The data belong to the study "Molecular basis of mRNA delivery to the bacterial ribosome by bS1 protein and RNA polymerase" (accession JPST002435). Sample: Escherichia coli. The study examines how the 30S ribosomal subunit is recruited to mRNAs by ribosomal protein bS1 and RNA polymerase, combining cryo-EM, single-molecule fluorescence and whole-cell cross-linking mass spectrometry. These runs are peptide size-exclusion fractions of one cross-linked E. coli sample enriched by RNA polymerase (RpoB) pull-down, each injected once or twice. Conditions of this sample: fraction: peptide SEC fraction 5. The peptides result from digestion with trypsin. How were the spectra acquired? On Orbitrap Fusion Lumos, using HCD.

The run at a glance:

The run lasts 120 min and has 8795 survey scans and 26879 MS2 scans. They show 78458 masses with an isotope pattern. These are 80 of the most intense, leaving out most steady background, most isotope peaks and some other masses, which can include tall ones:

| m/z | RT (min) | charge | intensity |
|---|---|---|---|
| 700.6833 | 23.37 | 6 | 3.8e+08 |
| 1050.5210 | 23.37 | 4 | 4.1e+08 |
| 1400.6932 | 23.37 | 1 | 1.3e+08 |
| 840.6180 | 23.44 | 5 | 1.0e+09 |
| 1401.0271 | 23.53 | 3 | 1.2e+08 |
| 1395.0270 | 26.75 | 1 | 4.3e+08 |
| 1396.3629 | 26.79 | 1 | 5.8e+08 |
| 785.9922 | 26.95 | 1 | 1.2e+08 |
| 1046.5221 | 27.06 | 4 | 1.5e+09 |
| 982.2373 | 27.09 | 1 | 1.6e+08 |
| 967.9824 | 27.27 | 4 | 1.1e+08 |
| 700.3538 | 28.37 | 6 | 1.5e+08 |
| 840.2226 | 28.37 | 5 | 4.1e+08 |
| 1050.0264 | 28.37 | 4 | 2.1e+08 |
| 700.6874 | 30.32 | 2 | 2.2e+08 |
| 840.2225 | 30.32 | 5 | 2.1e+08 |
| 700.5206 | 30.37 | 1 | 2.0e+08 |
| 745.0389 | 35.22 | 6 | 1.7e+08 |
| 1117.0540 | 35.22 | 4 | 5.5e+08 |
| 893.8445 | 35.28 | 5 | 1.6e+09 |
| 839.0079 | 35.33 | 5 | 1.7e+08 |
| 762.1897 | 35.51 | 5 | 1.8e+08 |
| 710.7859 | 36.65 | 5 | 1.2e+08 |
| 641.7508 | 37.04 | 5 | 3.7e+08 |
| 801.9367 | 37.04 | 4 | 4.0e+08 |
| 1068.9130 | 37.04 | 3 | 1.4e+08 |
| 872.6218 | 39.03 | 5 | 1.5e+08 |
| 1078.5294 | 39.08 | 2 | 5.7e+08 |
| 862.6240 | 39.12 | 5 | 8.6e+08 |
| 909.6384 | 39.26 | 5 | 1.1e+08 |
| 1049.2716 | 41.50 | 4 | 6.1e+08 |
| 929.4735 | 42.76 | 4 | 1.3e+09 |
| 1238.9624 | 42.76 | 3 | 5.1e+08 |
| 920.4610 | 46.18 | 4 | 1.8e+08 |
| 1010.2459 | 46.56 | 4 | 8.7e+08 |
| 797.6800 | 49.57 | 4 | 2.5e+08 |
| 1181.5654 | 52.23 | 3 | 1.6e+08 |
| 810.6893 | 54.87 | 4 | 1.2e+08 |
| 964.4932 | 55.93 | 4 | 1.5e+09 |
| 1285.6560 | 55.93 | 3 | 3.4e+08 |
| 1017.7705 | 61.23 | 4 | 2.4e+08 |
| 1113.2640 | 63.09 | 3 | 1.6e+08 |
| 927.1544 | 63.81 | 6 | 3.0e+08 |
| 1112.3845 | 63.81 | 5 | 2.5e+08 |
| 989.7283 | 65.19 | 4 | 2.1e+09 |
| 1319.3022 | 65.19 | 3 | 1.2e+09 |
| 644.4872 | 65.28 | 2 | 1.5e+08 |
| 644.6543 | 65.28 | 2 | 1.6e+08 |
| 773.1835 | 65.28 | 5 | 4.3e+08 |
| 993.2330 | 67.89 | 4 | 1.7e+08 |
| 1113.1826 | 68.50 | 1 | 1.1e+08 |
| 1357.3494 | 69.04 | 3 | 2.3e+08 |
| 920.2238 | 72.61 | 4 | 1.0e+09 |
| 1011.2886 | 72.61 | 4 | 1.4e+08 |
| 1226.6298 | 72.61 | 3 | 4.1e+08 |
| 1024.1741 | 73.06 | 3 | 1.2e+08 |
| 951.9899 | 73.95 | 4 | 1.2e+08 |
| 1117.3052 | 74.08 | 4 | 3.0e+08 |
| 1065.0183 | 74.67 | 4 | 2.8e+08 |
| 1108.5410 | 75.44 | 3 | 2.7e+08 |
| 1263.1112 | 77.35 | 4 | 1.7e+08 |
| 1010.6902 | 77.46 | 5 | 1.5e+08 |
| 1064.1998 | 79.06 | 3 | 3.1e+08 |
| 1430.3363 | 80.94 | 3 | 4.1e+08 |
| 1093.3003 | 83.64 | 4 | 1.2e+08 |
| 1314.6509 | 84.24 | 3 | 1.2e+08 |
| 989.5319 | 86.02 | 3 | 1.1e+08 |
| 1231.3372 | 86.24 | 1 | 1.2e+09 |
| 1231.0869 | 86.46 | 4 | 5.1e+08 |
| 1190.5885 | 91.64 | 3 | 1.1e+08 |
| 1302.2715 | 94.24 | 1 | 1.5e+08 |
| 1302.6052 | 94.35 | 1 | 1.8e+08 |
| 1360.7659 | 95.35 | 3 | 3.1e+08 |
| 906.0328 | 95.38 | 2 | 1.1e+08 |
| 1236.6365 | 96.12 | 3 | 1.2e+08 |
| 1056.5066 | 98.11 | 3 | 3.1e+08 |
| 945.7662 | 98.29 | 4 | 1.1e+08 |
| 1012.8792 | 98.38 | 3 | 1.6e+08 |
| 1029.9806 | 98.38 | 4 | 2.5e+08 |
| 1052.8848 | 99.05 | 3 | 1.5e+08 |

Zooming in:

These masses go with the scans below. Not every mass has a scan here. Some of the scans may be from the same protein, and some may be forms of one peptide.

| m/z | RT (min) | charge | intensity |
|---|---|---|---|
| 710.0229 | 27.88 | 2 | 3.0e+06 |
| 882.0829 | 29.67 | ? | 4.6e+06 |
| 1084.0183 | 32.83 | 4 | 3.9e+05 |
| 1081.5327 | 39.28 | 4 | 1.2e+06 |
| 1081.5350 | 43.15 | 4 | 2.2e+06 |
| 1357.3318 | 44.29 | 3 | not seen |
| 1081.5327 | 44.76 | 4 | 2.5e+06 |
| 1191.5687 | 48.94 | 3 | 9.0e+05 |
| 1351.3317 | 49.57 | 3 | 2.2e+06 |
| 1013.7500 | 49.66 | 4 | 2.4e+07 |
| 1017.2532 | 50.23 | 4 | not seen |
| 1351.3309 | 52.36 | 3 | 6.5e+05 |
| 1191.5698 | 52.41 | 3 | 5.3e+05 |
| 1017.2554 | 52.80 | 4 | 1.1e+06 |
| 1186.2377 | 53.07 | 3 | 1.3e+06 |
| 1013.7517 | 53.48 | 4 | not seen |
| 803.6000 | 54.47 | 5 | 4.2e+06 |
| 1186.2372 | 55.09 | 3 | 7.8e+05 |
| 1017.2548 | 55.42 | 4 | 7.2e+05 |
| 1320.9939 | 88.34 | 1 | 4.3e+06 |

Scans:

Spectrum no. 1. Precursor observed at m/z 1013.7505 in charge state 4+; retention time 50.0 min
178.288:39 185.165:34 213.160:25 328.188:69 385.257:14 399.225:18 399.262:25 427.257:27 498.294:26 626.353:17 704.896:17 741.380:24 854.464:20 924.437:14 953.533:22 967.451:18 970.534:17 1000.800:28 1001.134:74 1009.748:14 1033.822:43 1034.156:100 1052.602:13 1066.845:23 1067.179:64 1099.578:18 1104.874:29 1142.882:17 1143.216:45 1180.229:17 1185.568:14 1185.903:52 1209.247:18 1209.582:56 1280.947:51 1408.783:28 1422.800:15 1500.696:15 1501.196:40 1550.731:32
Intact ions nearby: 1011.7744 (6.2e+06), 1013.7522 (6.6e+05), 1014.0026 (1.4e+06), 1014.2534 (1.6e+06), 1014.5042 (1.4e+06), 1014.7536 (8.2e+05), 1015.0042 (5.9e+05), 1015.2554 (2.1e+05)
Matched peaks: 1034.156 = y28(3+) M+1 | 1001.134 = y27(3+) M+1 | 328.188 = b3 | 1067.179 = y29(3+) M+1 | 1209.582 = y33(3+) M+1 | 1185.903 = y32(3+) M+1 | 1143.216 = y31(3+) M+1 | 1033.822 = y28(3+) | 1501.196 = y27(2+) M+1 | 185.165 = a2 | 1000.800 = y27(3+) | 1408.783 = y13 | 427.257 = b4 | 498.294 = b5 | 213.160 = b2 | 399.262 = a4 | 741.380 = b7 | 1066.845 = y29(3+) | 953.533 = b9 | 854.464 = b8 | 399.225 = int. VIEG | 1099.578 = y10 | 1209.247 = y33(3+) | 1180.229 = b33(3+) | 1142.882 = y31(3+) | 626.353 = b6 | 970.534 = y9 | 704.896 = y13(2+) | 1500.696 = y27(2+) | 1185.568 = y32(3+) | 385.257 = y3 | 1052.602 = b10
Call: LVDVAQDLVVTEDDC[Carbamidomethyl]GTHE[Methyl]GIMMTPVIEGGDVKEPLR
Conf.: very weak, 15%
Alternative assignments: LVDVAQDLVVTE[Methyl]DDC[Carbamidomethyl]GTHEGIMMTPVIEGGDVKEPLR, very weak, 15%; LVDVAQDLVVTED[Methyl]DC[Carbamidomethyl]GTHEGIMMTPVIEGGDVKEPLR, very weak, 5%; LVDVAQDLVVTEDD[Methyl]C[Carbamidomethyl]GTHEGIMMTPVIEGGDVKEPLR, very weak, 5%
The doubt is over which residue is modified.
Source protein: DNA-directed RNA polymerase subunit beta' (rpoC, P0A8T8), if the peptide is right

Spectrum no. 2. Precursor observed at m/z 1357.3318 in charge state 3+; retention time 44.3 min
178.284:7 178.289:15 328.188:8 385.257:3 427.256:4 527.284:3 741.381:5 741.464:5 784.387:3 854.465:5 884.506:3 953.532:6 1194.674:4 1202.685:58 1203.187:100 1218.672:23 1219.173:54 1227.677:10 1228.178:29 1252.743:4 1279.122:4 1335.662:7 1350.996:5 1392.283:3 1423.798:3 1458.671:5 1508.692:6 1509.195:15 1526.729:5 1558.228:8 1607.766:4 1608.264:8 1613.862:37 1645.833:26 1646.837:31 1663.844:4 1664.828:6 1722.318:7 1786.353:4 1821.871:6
Matched peaks: 328.188 = b3 | 953.532 = b9 | 854.465 = b8 | 741.381 = b7 | 741.464 = y6 | 427.256 = b4 | 385.257 = y3
Call: LVDVAQDLVVTEDDC[Carbamidomethyl]GTHEGIM[Oxidation]M[Oxidation]TPVIEGGDVKEPLR
Conf.: weak, 60%
Source protein: DNA-directed RNA polymerase subunit beta' (rpoC, P0A8T8), if the peptide is right

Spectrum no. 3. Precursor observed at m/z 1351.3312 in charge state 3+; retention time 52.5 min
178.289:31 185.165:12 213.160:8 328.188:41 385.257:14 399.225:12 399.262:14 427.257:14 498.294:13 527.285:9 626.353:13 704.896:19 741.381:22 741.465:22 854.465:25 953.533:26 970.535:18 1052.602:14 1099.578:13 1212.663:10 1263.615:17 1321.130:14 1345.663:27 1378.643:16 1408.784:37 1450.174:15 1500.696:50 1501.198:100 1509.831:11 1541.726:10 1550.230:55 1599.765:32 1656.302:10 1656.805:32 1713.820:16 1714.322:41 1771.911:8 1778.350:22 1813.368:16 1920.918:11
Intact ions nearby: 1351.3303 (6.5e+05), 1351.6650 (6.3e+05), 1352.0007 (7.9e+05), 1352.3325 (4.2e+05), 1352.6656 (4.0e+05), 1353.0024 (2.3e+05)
Matched peaks: 1501.198 = y27(2+) M+1 | 1550.230 = y28(2+) | 1500.696 = y27(2+) | 328.188 = b3 | 1714.322 = y31(2+) M+1 | 1408.784 = y13 | 1656.805 = y30(2+) M+1 | 1599.765 = y29(2+) | 1345.663 = parent-NH3(3+) | 953.533 = b9 | 854.465 = b8 | 741.465 = y6 | 741.381 = b7 | 704.896 = y13(2+) | 970.535 = y9 | 1263.615 = y23(2+) | 1813.368 = y33(2+) | 1713.820 = y31(2+) | 1378.643 = y25(2+) | 1450.174 = y26(2+) | 385.257 = y3 | 427.257 = b4 | 1052.602 = b10 | 399.262 = a4 | 1321.130 = y24(2+) | 1099.578 = y10 | 498.294 = b5 | 626.353 = b6 | 399.225 = int. VIEG | 185.165 = a2 | 1509.831 = y14 | 1656.302 = y30(2+) | 1541.726 = b28(2+) | 1212.663 = y11 | 213.160 = b2 | 1771.911 = y16
Call: LVDVAQDLVVTE[Methyl]DDC[Carbamidomethyl]GTHEGIMMTPVIEGGDVKEPLR
Conf.: strong, 85%
Source protein: DNA-directed RNA polymerase subunit beta' (rpoC, P0A8T8)

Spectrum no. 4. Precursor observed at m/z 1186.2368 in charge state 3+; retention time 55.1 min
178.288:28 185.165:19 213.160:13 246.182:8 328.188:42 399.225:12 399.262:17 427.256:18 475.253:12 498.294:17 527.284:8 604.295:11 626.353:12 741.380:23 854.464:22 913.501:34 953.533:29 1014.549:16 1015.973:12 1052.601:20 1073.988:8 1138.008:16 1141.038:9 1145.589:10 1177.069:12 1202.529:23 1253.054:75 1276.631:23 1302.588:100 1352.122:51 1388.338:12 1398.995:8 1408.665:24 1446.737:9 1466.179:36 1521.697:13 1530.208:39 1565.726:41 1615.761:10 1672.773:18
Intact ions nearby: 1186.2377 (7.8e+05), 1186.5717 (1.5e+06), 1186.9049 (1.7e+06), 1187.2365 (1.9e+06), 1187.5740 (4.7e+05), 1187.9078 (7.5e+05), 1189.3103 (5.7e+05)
Matched peaks: none
Call: no reliable match

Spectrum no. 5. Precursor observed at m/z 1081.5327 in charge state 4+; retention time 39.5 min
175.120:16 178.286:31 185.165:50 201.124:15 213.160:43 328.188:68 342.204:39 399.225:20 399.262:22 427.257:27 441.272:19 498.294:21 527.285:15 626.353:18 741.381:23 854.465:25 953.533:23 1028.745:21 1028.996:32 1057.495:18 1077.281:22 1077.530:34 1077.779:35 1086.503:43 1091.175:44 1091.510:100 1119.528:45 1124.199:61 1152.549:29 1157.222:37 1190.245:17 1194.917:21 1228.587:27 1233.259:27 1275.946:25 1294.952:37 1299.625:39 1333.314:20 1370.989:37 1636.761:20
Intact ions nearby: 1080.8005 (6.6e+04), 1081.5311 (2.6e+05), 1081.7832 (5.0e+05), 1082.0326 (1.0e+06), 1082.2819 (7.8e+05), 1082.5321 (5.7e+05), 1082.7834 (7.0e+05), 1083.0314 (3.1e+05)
Matched peaks: none
Call: no peptide assigned

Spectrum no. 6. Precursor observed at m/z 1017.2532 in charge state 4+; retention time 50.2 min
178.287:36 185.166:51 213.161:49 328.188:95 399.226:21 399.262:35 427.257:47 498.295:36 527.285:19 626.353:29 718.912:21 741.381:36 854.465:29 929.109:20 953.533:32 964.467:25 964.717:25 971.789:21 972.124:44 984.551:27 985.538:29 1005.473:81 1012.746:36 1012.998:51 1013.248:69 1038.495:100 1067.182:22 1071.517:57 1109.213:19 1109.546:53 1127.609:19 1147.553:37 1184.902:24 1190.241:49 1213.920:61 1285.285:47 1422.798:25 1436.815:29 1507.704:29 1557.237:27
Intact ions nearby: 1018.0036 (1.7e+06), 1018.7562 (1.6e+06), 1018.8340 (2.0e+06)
Matched peaks: 1038.495 = y28(3+) | 328.188 = b3 | 1005.473 = y27(3+) | 1013.248 = parent-NH3(4+) M+1 | 1213.920 = y33(3+) | 1071.517 = y29(3+) | 1109.546 = y30(3+) M+1 | 185.166 = a2 | 1012.998 = parent-NH3(4+) | 213.161 = b2 | 1190.241 = y32(3+) | 427.257 = b4 | 1285.285 = y35(3+) | 972.124 = y26(3+) M+1 | 1147.553 = y31(3+) | 498.295 = b5 | 741.381 = b7 | 1012.746 = parent-H2O(4+) | 399.262 = a4 | 953.533 = b9 | 626.353 = b6 | 854.465 = b8 | 985.538 = y18(2+) | 1507.704 = y27(2+) | 1436.815 = y13 | 1557.237 = y28(2+) | 984.551 = y9 | 971.789 = y26(3+) | 718.912 = y13(2+) | 1109.213 = y30(3+) | 1127.609 = y10
Call: LVDVAQDLVVTEDDC[Carbamidomethyl]GTHEGIMMTPVIE[Methyl]GGDVKE[Methyl]PLR
Conf.: very weak, 25%
Alternative assignments: LVDVAQDLVVTEDDC[Carbamidomethyl]GTHEGIMMTPVIE[Methyl]GGD[Methyl]VKEPLR, very weak, 10%
The doubt is over which residue is modified.
Source protein: DNA-directed RNA polymerase subunit beta' (rpoC, P0A8T8), if the peptide is right

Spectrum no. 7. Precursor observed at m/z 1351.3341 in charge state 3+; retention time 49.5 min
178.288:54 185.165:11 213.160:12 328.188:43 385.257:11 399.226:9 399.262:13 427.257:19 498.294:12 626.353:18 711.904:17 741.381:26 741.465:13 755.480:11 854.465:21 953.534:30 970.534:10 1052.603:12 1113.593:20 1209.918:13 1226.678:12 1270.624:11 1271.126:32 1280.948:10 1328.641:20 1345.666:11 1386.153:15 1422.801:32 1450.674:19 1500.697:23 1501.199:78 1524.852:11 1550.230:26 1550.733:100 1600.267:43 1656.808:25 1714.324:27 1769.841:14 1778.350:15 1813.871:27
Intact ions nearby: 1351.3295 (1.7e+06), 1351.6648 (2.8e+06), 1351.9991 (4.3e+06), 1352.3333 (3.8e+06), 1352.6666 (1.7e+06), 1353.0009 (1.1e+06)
Matched peaks: 1501.199 = y27(2+) M+1 | 328.188 = b3 | 1422.801 = y13 | 1271.126 = y23(2+) M+1 | 953.534 = b9 | 741.381 = b7 | 1550.230 = y28(2+) | 1500.697 = y27(2+) | 854.465 = b8 | 1113.593 = y10 | 427.257 = b4 | 626.353 = b6 | 711.904 = y13(2+) | 1769.841 = b33(2+) | 399.262 = a4 | 741.465 = y6 | 1226.678 = y11 | 498.294 = b5 | 1052.603 = b10 | 213.160 = b2 | 1345.666 = parent-NH3(3+) | 185.165 = a2 | 1270.624 = y23(2+) | 385.257 = y3 | 970.534 = y9
Call: LVDVAQDLVVTEDDC[Carbamidomethyl]GTHEGIMMTPVIE[Methyl]GGDVKEPLR
Conf.: weak, 40%
Source protein: DNA-directed RNA polymerase subunit beta' (rpoC, P0A8T8), if the peptide is right

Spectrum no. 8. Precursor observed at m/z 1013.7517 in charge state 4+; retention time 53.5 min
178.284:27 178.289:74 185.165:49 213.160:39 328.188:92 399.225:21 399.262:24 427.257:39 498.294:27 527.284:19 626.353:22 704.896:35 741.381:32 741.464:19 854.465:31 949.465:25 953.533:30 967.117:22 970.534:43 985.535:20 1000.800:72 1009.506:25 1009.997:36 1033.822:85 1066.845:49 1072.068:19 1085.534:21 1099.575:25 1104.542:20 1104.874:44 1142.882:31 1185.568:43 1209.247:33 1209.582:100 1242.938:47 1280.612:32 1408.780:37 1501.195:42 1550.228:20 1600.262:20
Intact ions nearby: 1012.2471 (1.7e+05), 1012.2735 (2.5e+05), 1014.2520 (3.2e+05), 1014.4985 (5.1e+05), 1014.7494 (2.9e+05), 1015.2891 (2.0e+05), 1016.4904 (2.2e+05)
Matched peaks: 1209.582 = y33(3+) M+1 | 328.188 = b3 | 1033.822 = y28(3+) | 1000.800 = y27(3+) | 1066.845 = y29(3+) | 185.165 = a2 | 970.534 = y9 | 1185.568 = y32(3+) | 213.160 = b2 | 427.257 = b4 | 1408.780 = y13 | 704.896 = y13(2+) | 1209.247 = y33(3+) | 1280.612 = y35(3+) | 741.381 = b7 | 1142.882 = y31(3+) | 854.465 = b8 | 953.533 = b9 | 498.294 = b5 | 1099.575 = y10 | 399.262 = a4 | 626.353 = b6 | 967.117 = y26(3+) | 399.225 = int. VIEG | 1550.228 = y28(2+) | 741.464 = y6
Call: LVDVAQDLVVTE[Methyl]DDC[Carbamidomethyl]GTHEGIMMTPVIEGGDVKEPLR
Conf.: very weak, 15%
Alternative assignments: LVDVAQDLVVTEDDC[Carbamidomethyl]GTHE[Methyl]GIMMTPVIEGGDVKEPLR, very weak, 15%; LVDVAQDLVVTED[Methyl]DC[Carbamidomethyl]GTHEGIMMTPVIEGGDVKEPLR, very weak, 5%; LVDVAQDLVVTEDD[Methyl]C[Carbamidomethyl]GTHEGIMMTPVIEGGDVKEPLR, very weak, 5%
The doubt is over which residue is modified.
Source protein: DNA-directed RNA polymerase subunit beta' (rpoC, P0A8T8), if the peptide is right

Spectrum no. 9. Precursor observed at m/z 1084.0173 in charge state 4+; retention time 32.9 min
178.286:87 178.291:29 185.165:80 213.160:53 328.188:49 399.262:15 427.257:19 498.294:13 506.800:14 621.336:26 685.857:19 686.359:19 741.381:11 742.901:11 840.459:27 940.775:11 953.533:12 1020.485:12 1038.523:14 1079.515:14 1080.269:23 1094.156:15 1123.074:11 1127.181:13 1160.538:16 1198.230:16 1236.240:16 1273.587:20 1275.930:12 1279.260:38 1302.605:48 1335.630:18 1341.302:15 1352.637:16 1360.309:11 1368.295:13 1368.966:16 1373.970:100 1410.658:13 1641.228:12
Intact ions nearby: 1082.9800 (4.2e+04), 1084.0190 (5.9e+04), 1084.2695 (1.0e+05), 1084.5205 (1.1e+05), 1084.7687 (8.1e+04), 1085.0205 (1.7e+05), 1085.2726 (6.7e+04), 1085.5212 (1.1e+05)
Matched peaks: 185.165 = a2 | 213.160 = b2 | 328.188 = b3 | 1279.260 = y34(3+) | 840.459 = y15(2+) | 621.336 = y11(2+) | 686.359 = y12(2+) M+1 | 427.257 = b4 | 685.857 = y12(2+) | 1160.538 = y31(3+) | 1198.230 = y32(3+) | 399.262 = a4 | 506.800 = y8(2+) | 1079.515 = parent-H2O(4+) | 498.294 = b5 | 1641.228 = y29(2+) | 953.533 = b9 | 741.381 = b7
Call: LVDVAQDLVVTEDDC[Carbamidomethyl]GTHEGIMMTPVIEGGDVKEPLRDR with an aluminium ion in place of three protons (+23.958 Da); the site is not settled
Conf.: weak, 40%
Source protein: DNA-directed RNA polymerase subunit beta' (rpoC, P0A8T8), if the peptide is right

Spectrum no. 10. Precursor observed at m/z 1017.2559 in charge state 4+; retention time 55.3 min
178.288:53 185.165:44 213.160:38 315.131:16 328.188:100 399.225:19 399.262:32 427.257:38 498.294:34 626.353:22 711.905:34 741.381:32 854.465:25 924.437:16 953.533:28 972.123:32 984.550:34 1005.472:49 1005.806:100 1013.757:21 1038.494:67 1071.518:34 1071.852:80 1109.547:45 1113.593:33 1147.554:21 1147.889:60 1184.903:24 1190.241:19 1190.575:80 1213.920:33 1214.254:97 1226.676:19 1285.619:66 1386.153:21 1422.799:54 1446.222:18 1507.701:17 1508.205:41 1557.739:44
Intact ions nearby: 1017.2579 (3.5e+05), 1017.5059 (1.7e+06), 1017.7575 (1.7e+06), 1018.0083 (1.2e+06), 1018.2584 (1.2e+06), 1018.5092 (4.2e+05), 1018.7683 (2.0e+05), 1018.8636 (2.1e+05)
Matched peaks: none
Call: unknown

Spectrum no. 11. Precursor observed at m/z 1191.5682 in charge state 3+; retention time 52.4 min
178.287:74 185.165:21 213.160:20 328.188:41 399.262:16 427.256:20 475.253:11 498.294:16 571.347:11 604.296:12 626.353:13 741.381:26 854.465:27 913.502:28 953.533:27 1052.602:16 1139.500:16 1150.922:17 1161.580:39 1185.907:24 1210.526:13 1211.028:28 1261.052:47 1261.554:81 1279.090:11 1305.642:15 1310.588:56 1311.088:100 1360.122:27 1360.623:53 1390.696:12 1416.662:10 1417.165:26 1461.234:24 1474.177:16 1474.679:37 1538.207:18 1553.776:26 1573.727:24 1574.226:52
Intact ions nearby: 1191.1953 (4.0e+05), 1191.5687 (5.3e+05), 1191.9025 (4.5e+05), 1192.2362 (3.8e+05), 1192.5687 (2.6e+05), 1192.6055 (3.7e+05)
Matched peaks: 1311.088 = y24(2+) M+1 | 1261.554 = y23(2+) M+1 | 1310.588 = y24(2+) | 1360.623 = y25(2+) M+1 | 1574.226 = y29(2+) M+1 | 1261.052 = y23(2+) | 328.188 = b3 | 1161.580 = y11 | 1474.679 = y27(2+) M+1 | 913.502 = y9 | 1211.028 = y22(2+) M+1 | 1360.122 = y25(2+) | 953.533 = b9 | 854.465 = b8 | 1417.165 = y26(2+) M+1 | 741.381 = b7 | 1573.727 = y29(2+) | 185.165 = a2 | 213.160 = b2 | 427.256 = b4 | 1538.207 = y28(2+) | 498.294 = b5 | 399.262 = a4 | 1474.177 = y27(2+) | 1052.602 = b10 | 1210.526 = y22(2+) | 626.353 = b6 | 604.296 = y6 | 475.253 = y5 | 1416.662 = y26(2+)
Call: LVDVAQDLVVTE[Methyl]DDC[Carbamidomethyl]GTHEGIMM[Oxidation]TPVIEGGDVK
Conf.: very weak, 15%
Alternative assignments: LVDVAQDLVVTEDDC[Carbamidomethyl]GTHE[Methyl]GIMM[Oxidation]TPVIEGGDVK, very weak, 15%; LVDVAQDLVVTED[Methyl]DC[Carbamidomethyl]GTHEGIMM[Oxidation]TPVIEGGDVK, very weak, 5%; LVDVAQDLVVTEDD[Methyl]C[Carbamidomethyl]GTHEGIMM[Oxidation]TPVIEGGDVK, very weak, 5%
The doubt is over which residue is modified.
Source protein: DNA-directed RNA polymerase subunit beta' (rpoC, P0A8T8), if the peptide is right

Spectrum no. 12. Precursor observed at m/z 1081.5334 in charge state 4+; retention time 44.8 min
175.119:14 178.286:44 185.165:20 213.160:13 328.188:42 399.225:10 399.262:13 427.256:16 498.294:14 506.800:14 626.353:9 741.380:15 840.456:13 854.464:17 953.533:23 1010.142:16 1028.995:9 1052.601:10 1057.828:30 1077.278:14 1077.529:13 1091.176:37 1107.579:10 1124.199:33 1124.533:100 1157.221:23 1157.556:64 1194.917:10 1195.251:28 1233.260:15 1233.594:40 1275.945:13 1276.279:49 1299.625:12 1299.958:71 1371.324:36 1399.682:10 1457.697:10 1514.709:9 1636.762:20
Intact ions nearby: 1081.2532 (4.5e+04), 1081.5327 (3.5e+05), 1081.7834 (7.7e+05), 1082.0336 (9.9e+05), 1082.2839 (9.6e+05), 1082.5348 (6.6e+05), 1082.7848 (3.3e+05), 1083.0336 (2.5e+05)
Matched peaks: 1124.533 = y30(3+) M+1 | 1157.556 = y31(3+) M+1 | 1276.279 = y34(3+) M+1 | 328.188 = b3 | 1233.594 = y33(3+) M+1 | 1091.176 = y29(3+) | 1124.199 = y30(3+) | 1195.251 = y32(3+) M+1 | 953.533 = b9 | 1157.221 = y31(3+) | 185.165 = a2 | 854.464 = b8 | 427.256 = b4 | 1233.260 = y33(3+) | 741.380 = b7 | 1077.278 = parent-NH3(4+) | 175.119 = y1 | 506.800 = y8(2+) | 498.294 = b5 | 399.262 = a4 | 1077.529 = parent-NH3(4+) M+1 | 213.160 = b2 | 1275.945 = y34(3+) | 840.456 = y15(2+) | 1299.625 = y35(3+) | 1194.917 = y32(3+) | 1052.601 = b10 | 399.225 = int. VIEG | 626.353 = b6
Call: LVDVAQDLVVTE[Methyl]DDC[Carbamidomethyl]GTHEGIMMTPVIEGGDVKEPLRDR
Conf.: very weak, 10%
Alternative assignments: LVDVAQDLVVTEDDC[Carbamidomethyl]GTHE[Methyl]GIMMTPVIEGGDVKEPLRDR, very weak, 10%; LVDVAQDLVVTED[Methyl]DC[Carbamidomethyl]GTHEGIMMTPVIEGGDVKEPLRDR, very weak, 5%; LVDVAQDLVVTEDD[Methyl]C[Carbamidomethyl]GTHEGIMMTPVIEGGDVKEPLRDR, very weak, 5%
The doubt is over which residue is modified.
Source protein: DNA-directed RNA polymerase subunit beta' (rpoC, P0A8T8), if the peptide is right

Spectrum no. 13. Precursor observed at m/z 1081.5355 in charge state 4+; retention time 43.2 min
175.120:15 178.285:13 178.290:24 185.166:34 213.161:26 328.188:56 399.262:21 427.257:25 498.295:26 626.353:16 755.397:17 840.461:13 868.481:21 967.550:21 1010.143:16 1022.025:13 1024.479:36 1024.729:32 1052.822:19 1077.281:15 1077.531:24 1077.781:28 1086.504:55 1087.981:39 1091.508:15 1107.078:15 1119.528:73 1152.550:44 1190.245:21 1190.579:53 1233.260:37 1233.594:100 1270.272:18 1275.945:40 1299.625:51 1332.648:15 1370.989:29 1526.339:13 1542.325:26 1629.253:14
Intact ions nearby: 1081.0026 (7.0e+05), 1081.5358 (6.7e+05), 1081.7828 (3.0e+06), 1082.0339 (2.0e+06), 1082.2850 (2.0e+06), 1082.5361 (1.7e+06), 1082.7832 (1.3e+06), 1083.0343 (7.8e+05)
Matched peaks: none
Call: no confident match

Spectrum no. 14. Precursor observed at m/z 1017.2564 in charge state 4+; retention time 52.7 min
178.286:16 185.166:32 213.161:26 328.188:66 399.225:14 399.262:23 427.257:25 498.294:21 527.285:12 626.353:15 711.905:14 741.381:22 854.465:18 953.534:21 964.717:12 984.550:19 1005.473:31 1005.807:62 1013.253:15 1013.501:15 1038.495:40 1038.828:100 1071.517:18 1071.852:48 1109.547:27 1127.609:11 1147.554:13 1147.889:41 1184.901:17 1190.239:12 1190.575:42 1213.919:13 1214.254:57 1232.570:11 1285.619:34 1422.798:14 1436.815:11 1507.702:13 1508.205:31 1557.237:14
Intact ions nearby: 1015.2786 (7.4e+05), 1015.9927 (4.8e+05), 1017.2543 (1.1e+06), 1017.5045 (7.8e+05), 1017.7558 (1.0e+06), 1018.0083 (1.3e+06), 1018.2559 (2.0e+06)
Matched peaks: none
Call: no peptide assigned

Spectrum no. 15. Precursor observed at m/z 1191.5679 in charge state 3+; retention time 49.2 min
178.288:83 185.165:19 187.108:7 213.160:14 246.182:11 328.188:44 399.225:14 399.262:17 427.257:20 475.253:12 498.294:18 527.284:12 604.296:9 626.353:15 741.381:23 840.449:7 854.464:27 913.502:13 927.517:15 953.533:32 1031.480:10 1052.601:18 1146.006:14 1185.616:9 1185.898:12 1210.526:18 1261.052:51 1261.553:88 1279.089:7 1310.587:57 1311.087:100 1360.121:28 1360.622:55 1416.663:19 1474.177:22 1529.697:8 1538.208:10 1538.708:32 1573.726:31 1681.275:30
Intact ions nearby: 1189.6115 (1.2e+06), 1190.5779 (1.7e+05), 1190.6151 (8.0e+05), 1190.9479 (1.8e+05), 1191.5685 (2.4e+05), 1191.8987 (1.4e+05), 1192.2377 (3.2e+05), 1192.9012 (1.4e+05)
Matched peaks: 1311.087 = y24(2+) M+1 | 1261.553 = y23(2+) M+1 | 1310.587 = y24(2+) | 1360.622 = y25(2+) M+1 | 1261.052 = y23(2+) | 328.188 = b3 | 1538.708 = y28(2+) M+1 | 953.533 = b9 | 1573.726 = y29(2+) | 1360.121 = y25(2+) | 854.464 = b8 | 741.381 = b7 | 1474.177 = y27(2+) | 427.257 = b4 | 185.165 = a2 | 1416.663 = y26(2+) | 1210.526 = y22(2+) | 498.294 = b5 | 1052.601 = b10 | 399.262 = a4 | 626.353 = b6 | 399.225 = int. VIEG | 213.160 = b2 | 1146.006 = y21(2+) | 913.502 = y9 | 1185.898 = parent-NH3(3+) | 475.253 = y5 | 246.182 = y2 | 1538.208 = y28(2+) | 604.296 = y6 | 1529.697 = y28-NH3(2+)
Call: LVDVAQDLVVTEDDC[Propionamide]GTHEGIM[Oxidation]MTPVIEGGDVK
Conf.: very weak, 20%
Alternative assignments: LVDVAQDLVVTEDDC[Propionamide]GTHEGIMM[Oxidation]TPVIEGGDVK, very weak, 15%
The doubt is over which residue is modified.
Source protein: DNA-directed RNA polymerase subunit beta' (rpoC, P0A8T8), if the peptide is right

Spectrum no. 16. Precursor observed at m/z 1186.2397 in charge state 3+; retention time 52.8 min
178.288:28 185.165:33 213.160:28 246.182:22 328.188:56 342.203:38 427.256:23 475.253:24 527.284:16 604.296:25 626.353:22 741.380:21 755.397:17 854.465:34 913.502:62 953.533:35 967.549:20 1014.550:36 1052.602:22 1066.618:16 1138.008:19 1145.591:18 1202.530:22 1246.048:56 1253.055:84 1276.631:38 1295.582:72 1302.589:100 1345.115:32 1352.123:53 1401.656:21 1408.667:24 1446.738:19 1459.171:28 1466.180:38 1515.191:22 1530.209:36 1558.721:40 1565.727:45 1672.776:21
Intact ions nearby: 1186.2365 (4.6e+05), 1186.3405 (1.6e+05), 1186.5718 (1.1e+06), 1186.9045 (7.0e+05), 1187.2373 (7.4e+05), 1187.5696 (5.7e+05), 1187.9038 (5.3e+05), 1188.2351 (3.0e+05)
Matched peaks: none
Call: unassigned

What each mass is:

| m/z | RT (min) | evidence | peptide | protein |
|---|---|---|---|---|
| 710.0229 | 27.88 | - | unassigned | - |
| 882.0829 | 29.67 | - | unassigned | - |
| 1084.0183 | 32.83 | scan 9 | LVDVAQDLVVTEDDC[Carbamidomethyl]GTHEGIMMTPVIEGGDVKEPLRDR and an aluminium ion in place of three protons (+23.958 Da), position not fixed by the fragments (only a guess) | rpoC, if the peptide is right |
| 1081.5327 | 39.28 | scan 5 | unassigned | - |
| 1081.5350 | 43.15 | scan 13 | unassigned | - |
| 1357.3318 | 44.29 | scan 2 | LVDVAQDLVVTEDDC[Carbamidomethyl]GTHEGIM[Oxidation]M[Oxidation]TPVIEGGDVKEPLR (uncertain) | rpoC, if the peptide is right |
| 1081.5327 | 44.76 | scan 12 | LVDVAQDLVVTE[Methyl]DDC[Carbamidomethyl]GTHEGIMMTPVIEGGDVKEPLRDR (only a guess) | rpoC, if the peptide is right |
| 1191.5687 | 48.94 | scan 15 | LVDVAQDLVVTEDDC[Propionamide]GTHEGIM[Oxidation]MTPVIEGGDVK (only a guess) | rpoC, if the peptide is right |
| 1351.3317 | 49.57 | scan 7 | LVDVAQDLVVTEDDC[Carbamidomethyl]GTHEGIMMTPVIE[Methyl]GGDVKEPLR (only a guess) | rpoC, if the peptide is right |
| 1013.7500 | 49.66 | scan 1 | LVDVAQDLVVTEDDC[Carbamidomethyl]GTHE[Methyl]GIMMTPVIEGGDVKEPLR (only a guess) | rpoC, if the peptide is right |
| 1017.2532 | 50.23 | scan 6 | LVDVAQDLVVTEDDC[Carbamidomethyl]GTHEGIMMTPVIE[Methyl]GGDVKE[Methyl]PLR (only a guess) | rpoC, if the peptide is right |
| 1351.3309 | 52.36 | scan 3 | LVDVAQDLVVTE[Methyl]DDC[Carbamidomethyl]GTHEGIMMTPVIEGGDVKEPLR | rpoC |
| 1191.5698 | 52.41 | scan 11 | LVDVAQDLVVTE[Methyl]DDC[Carbamidomethyl]GTHEGIMM[Oxidation]TPVIEGGDVK (only a guess) | rpoC, if the peptide is right |
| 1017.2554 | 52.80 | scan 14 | unassigned | - |
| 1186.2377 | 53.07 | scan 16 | unassigned | - |
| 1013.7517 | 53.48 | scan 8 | LVDVAQDLVVTE[Methyl]DDC[Carbamidomethyl]GTHEGIMMTPVIEGGDVKEPLR (only a guess) | rpoC, if the peptide is right |
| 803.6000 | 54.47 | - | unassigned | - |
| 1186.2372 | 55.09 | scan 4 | unassigned | - |
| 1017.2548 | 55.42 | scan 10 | unassigned | - |
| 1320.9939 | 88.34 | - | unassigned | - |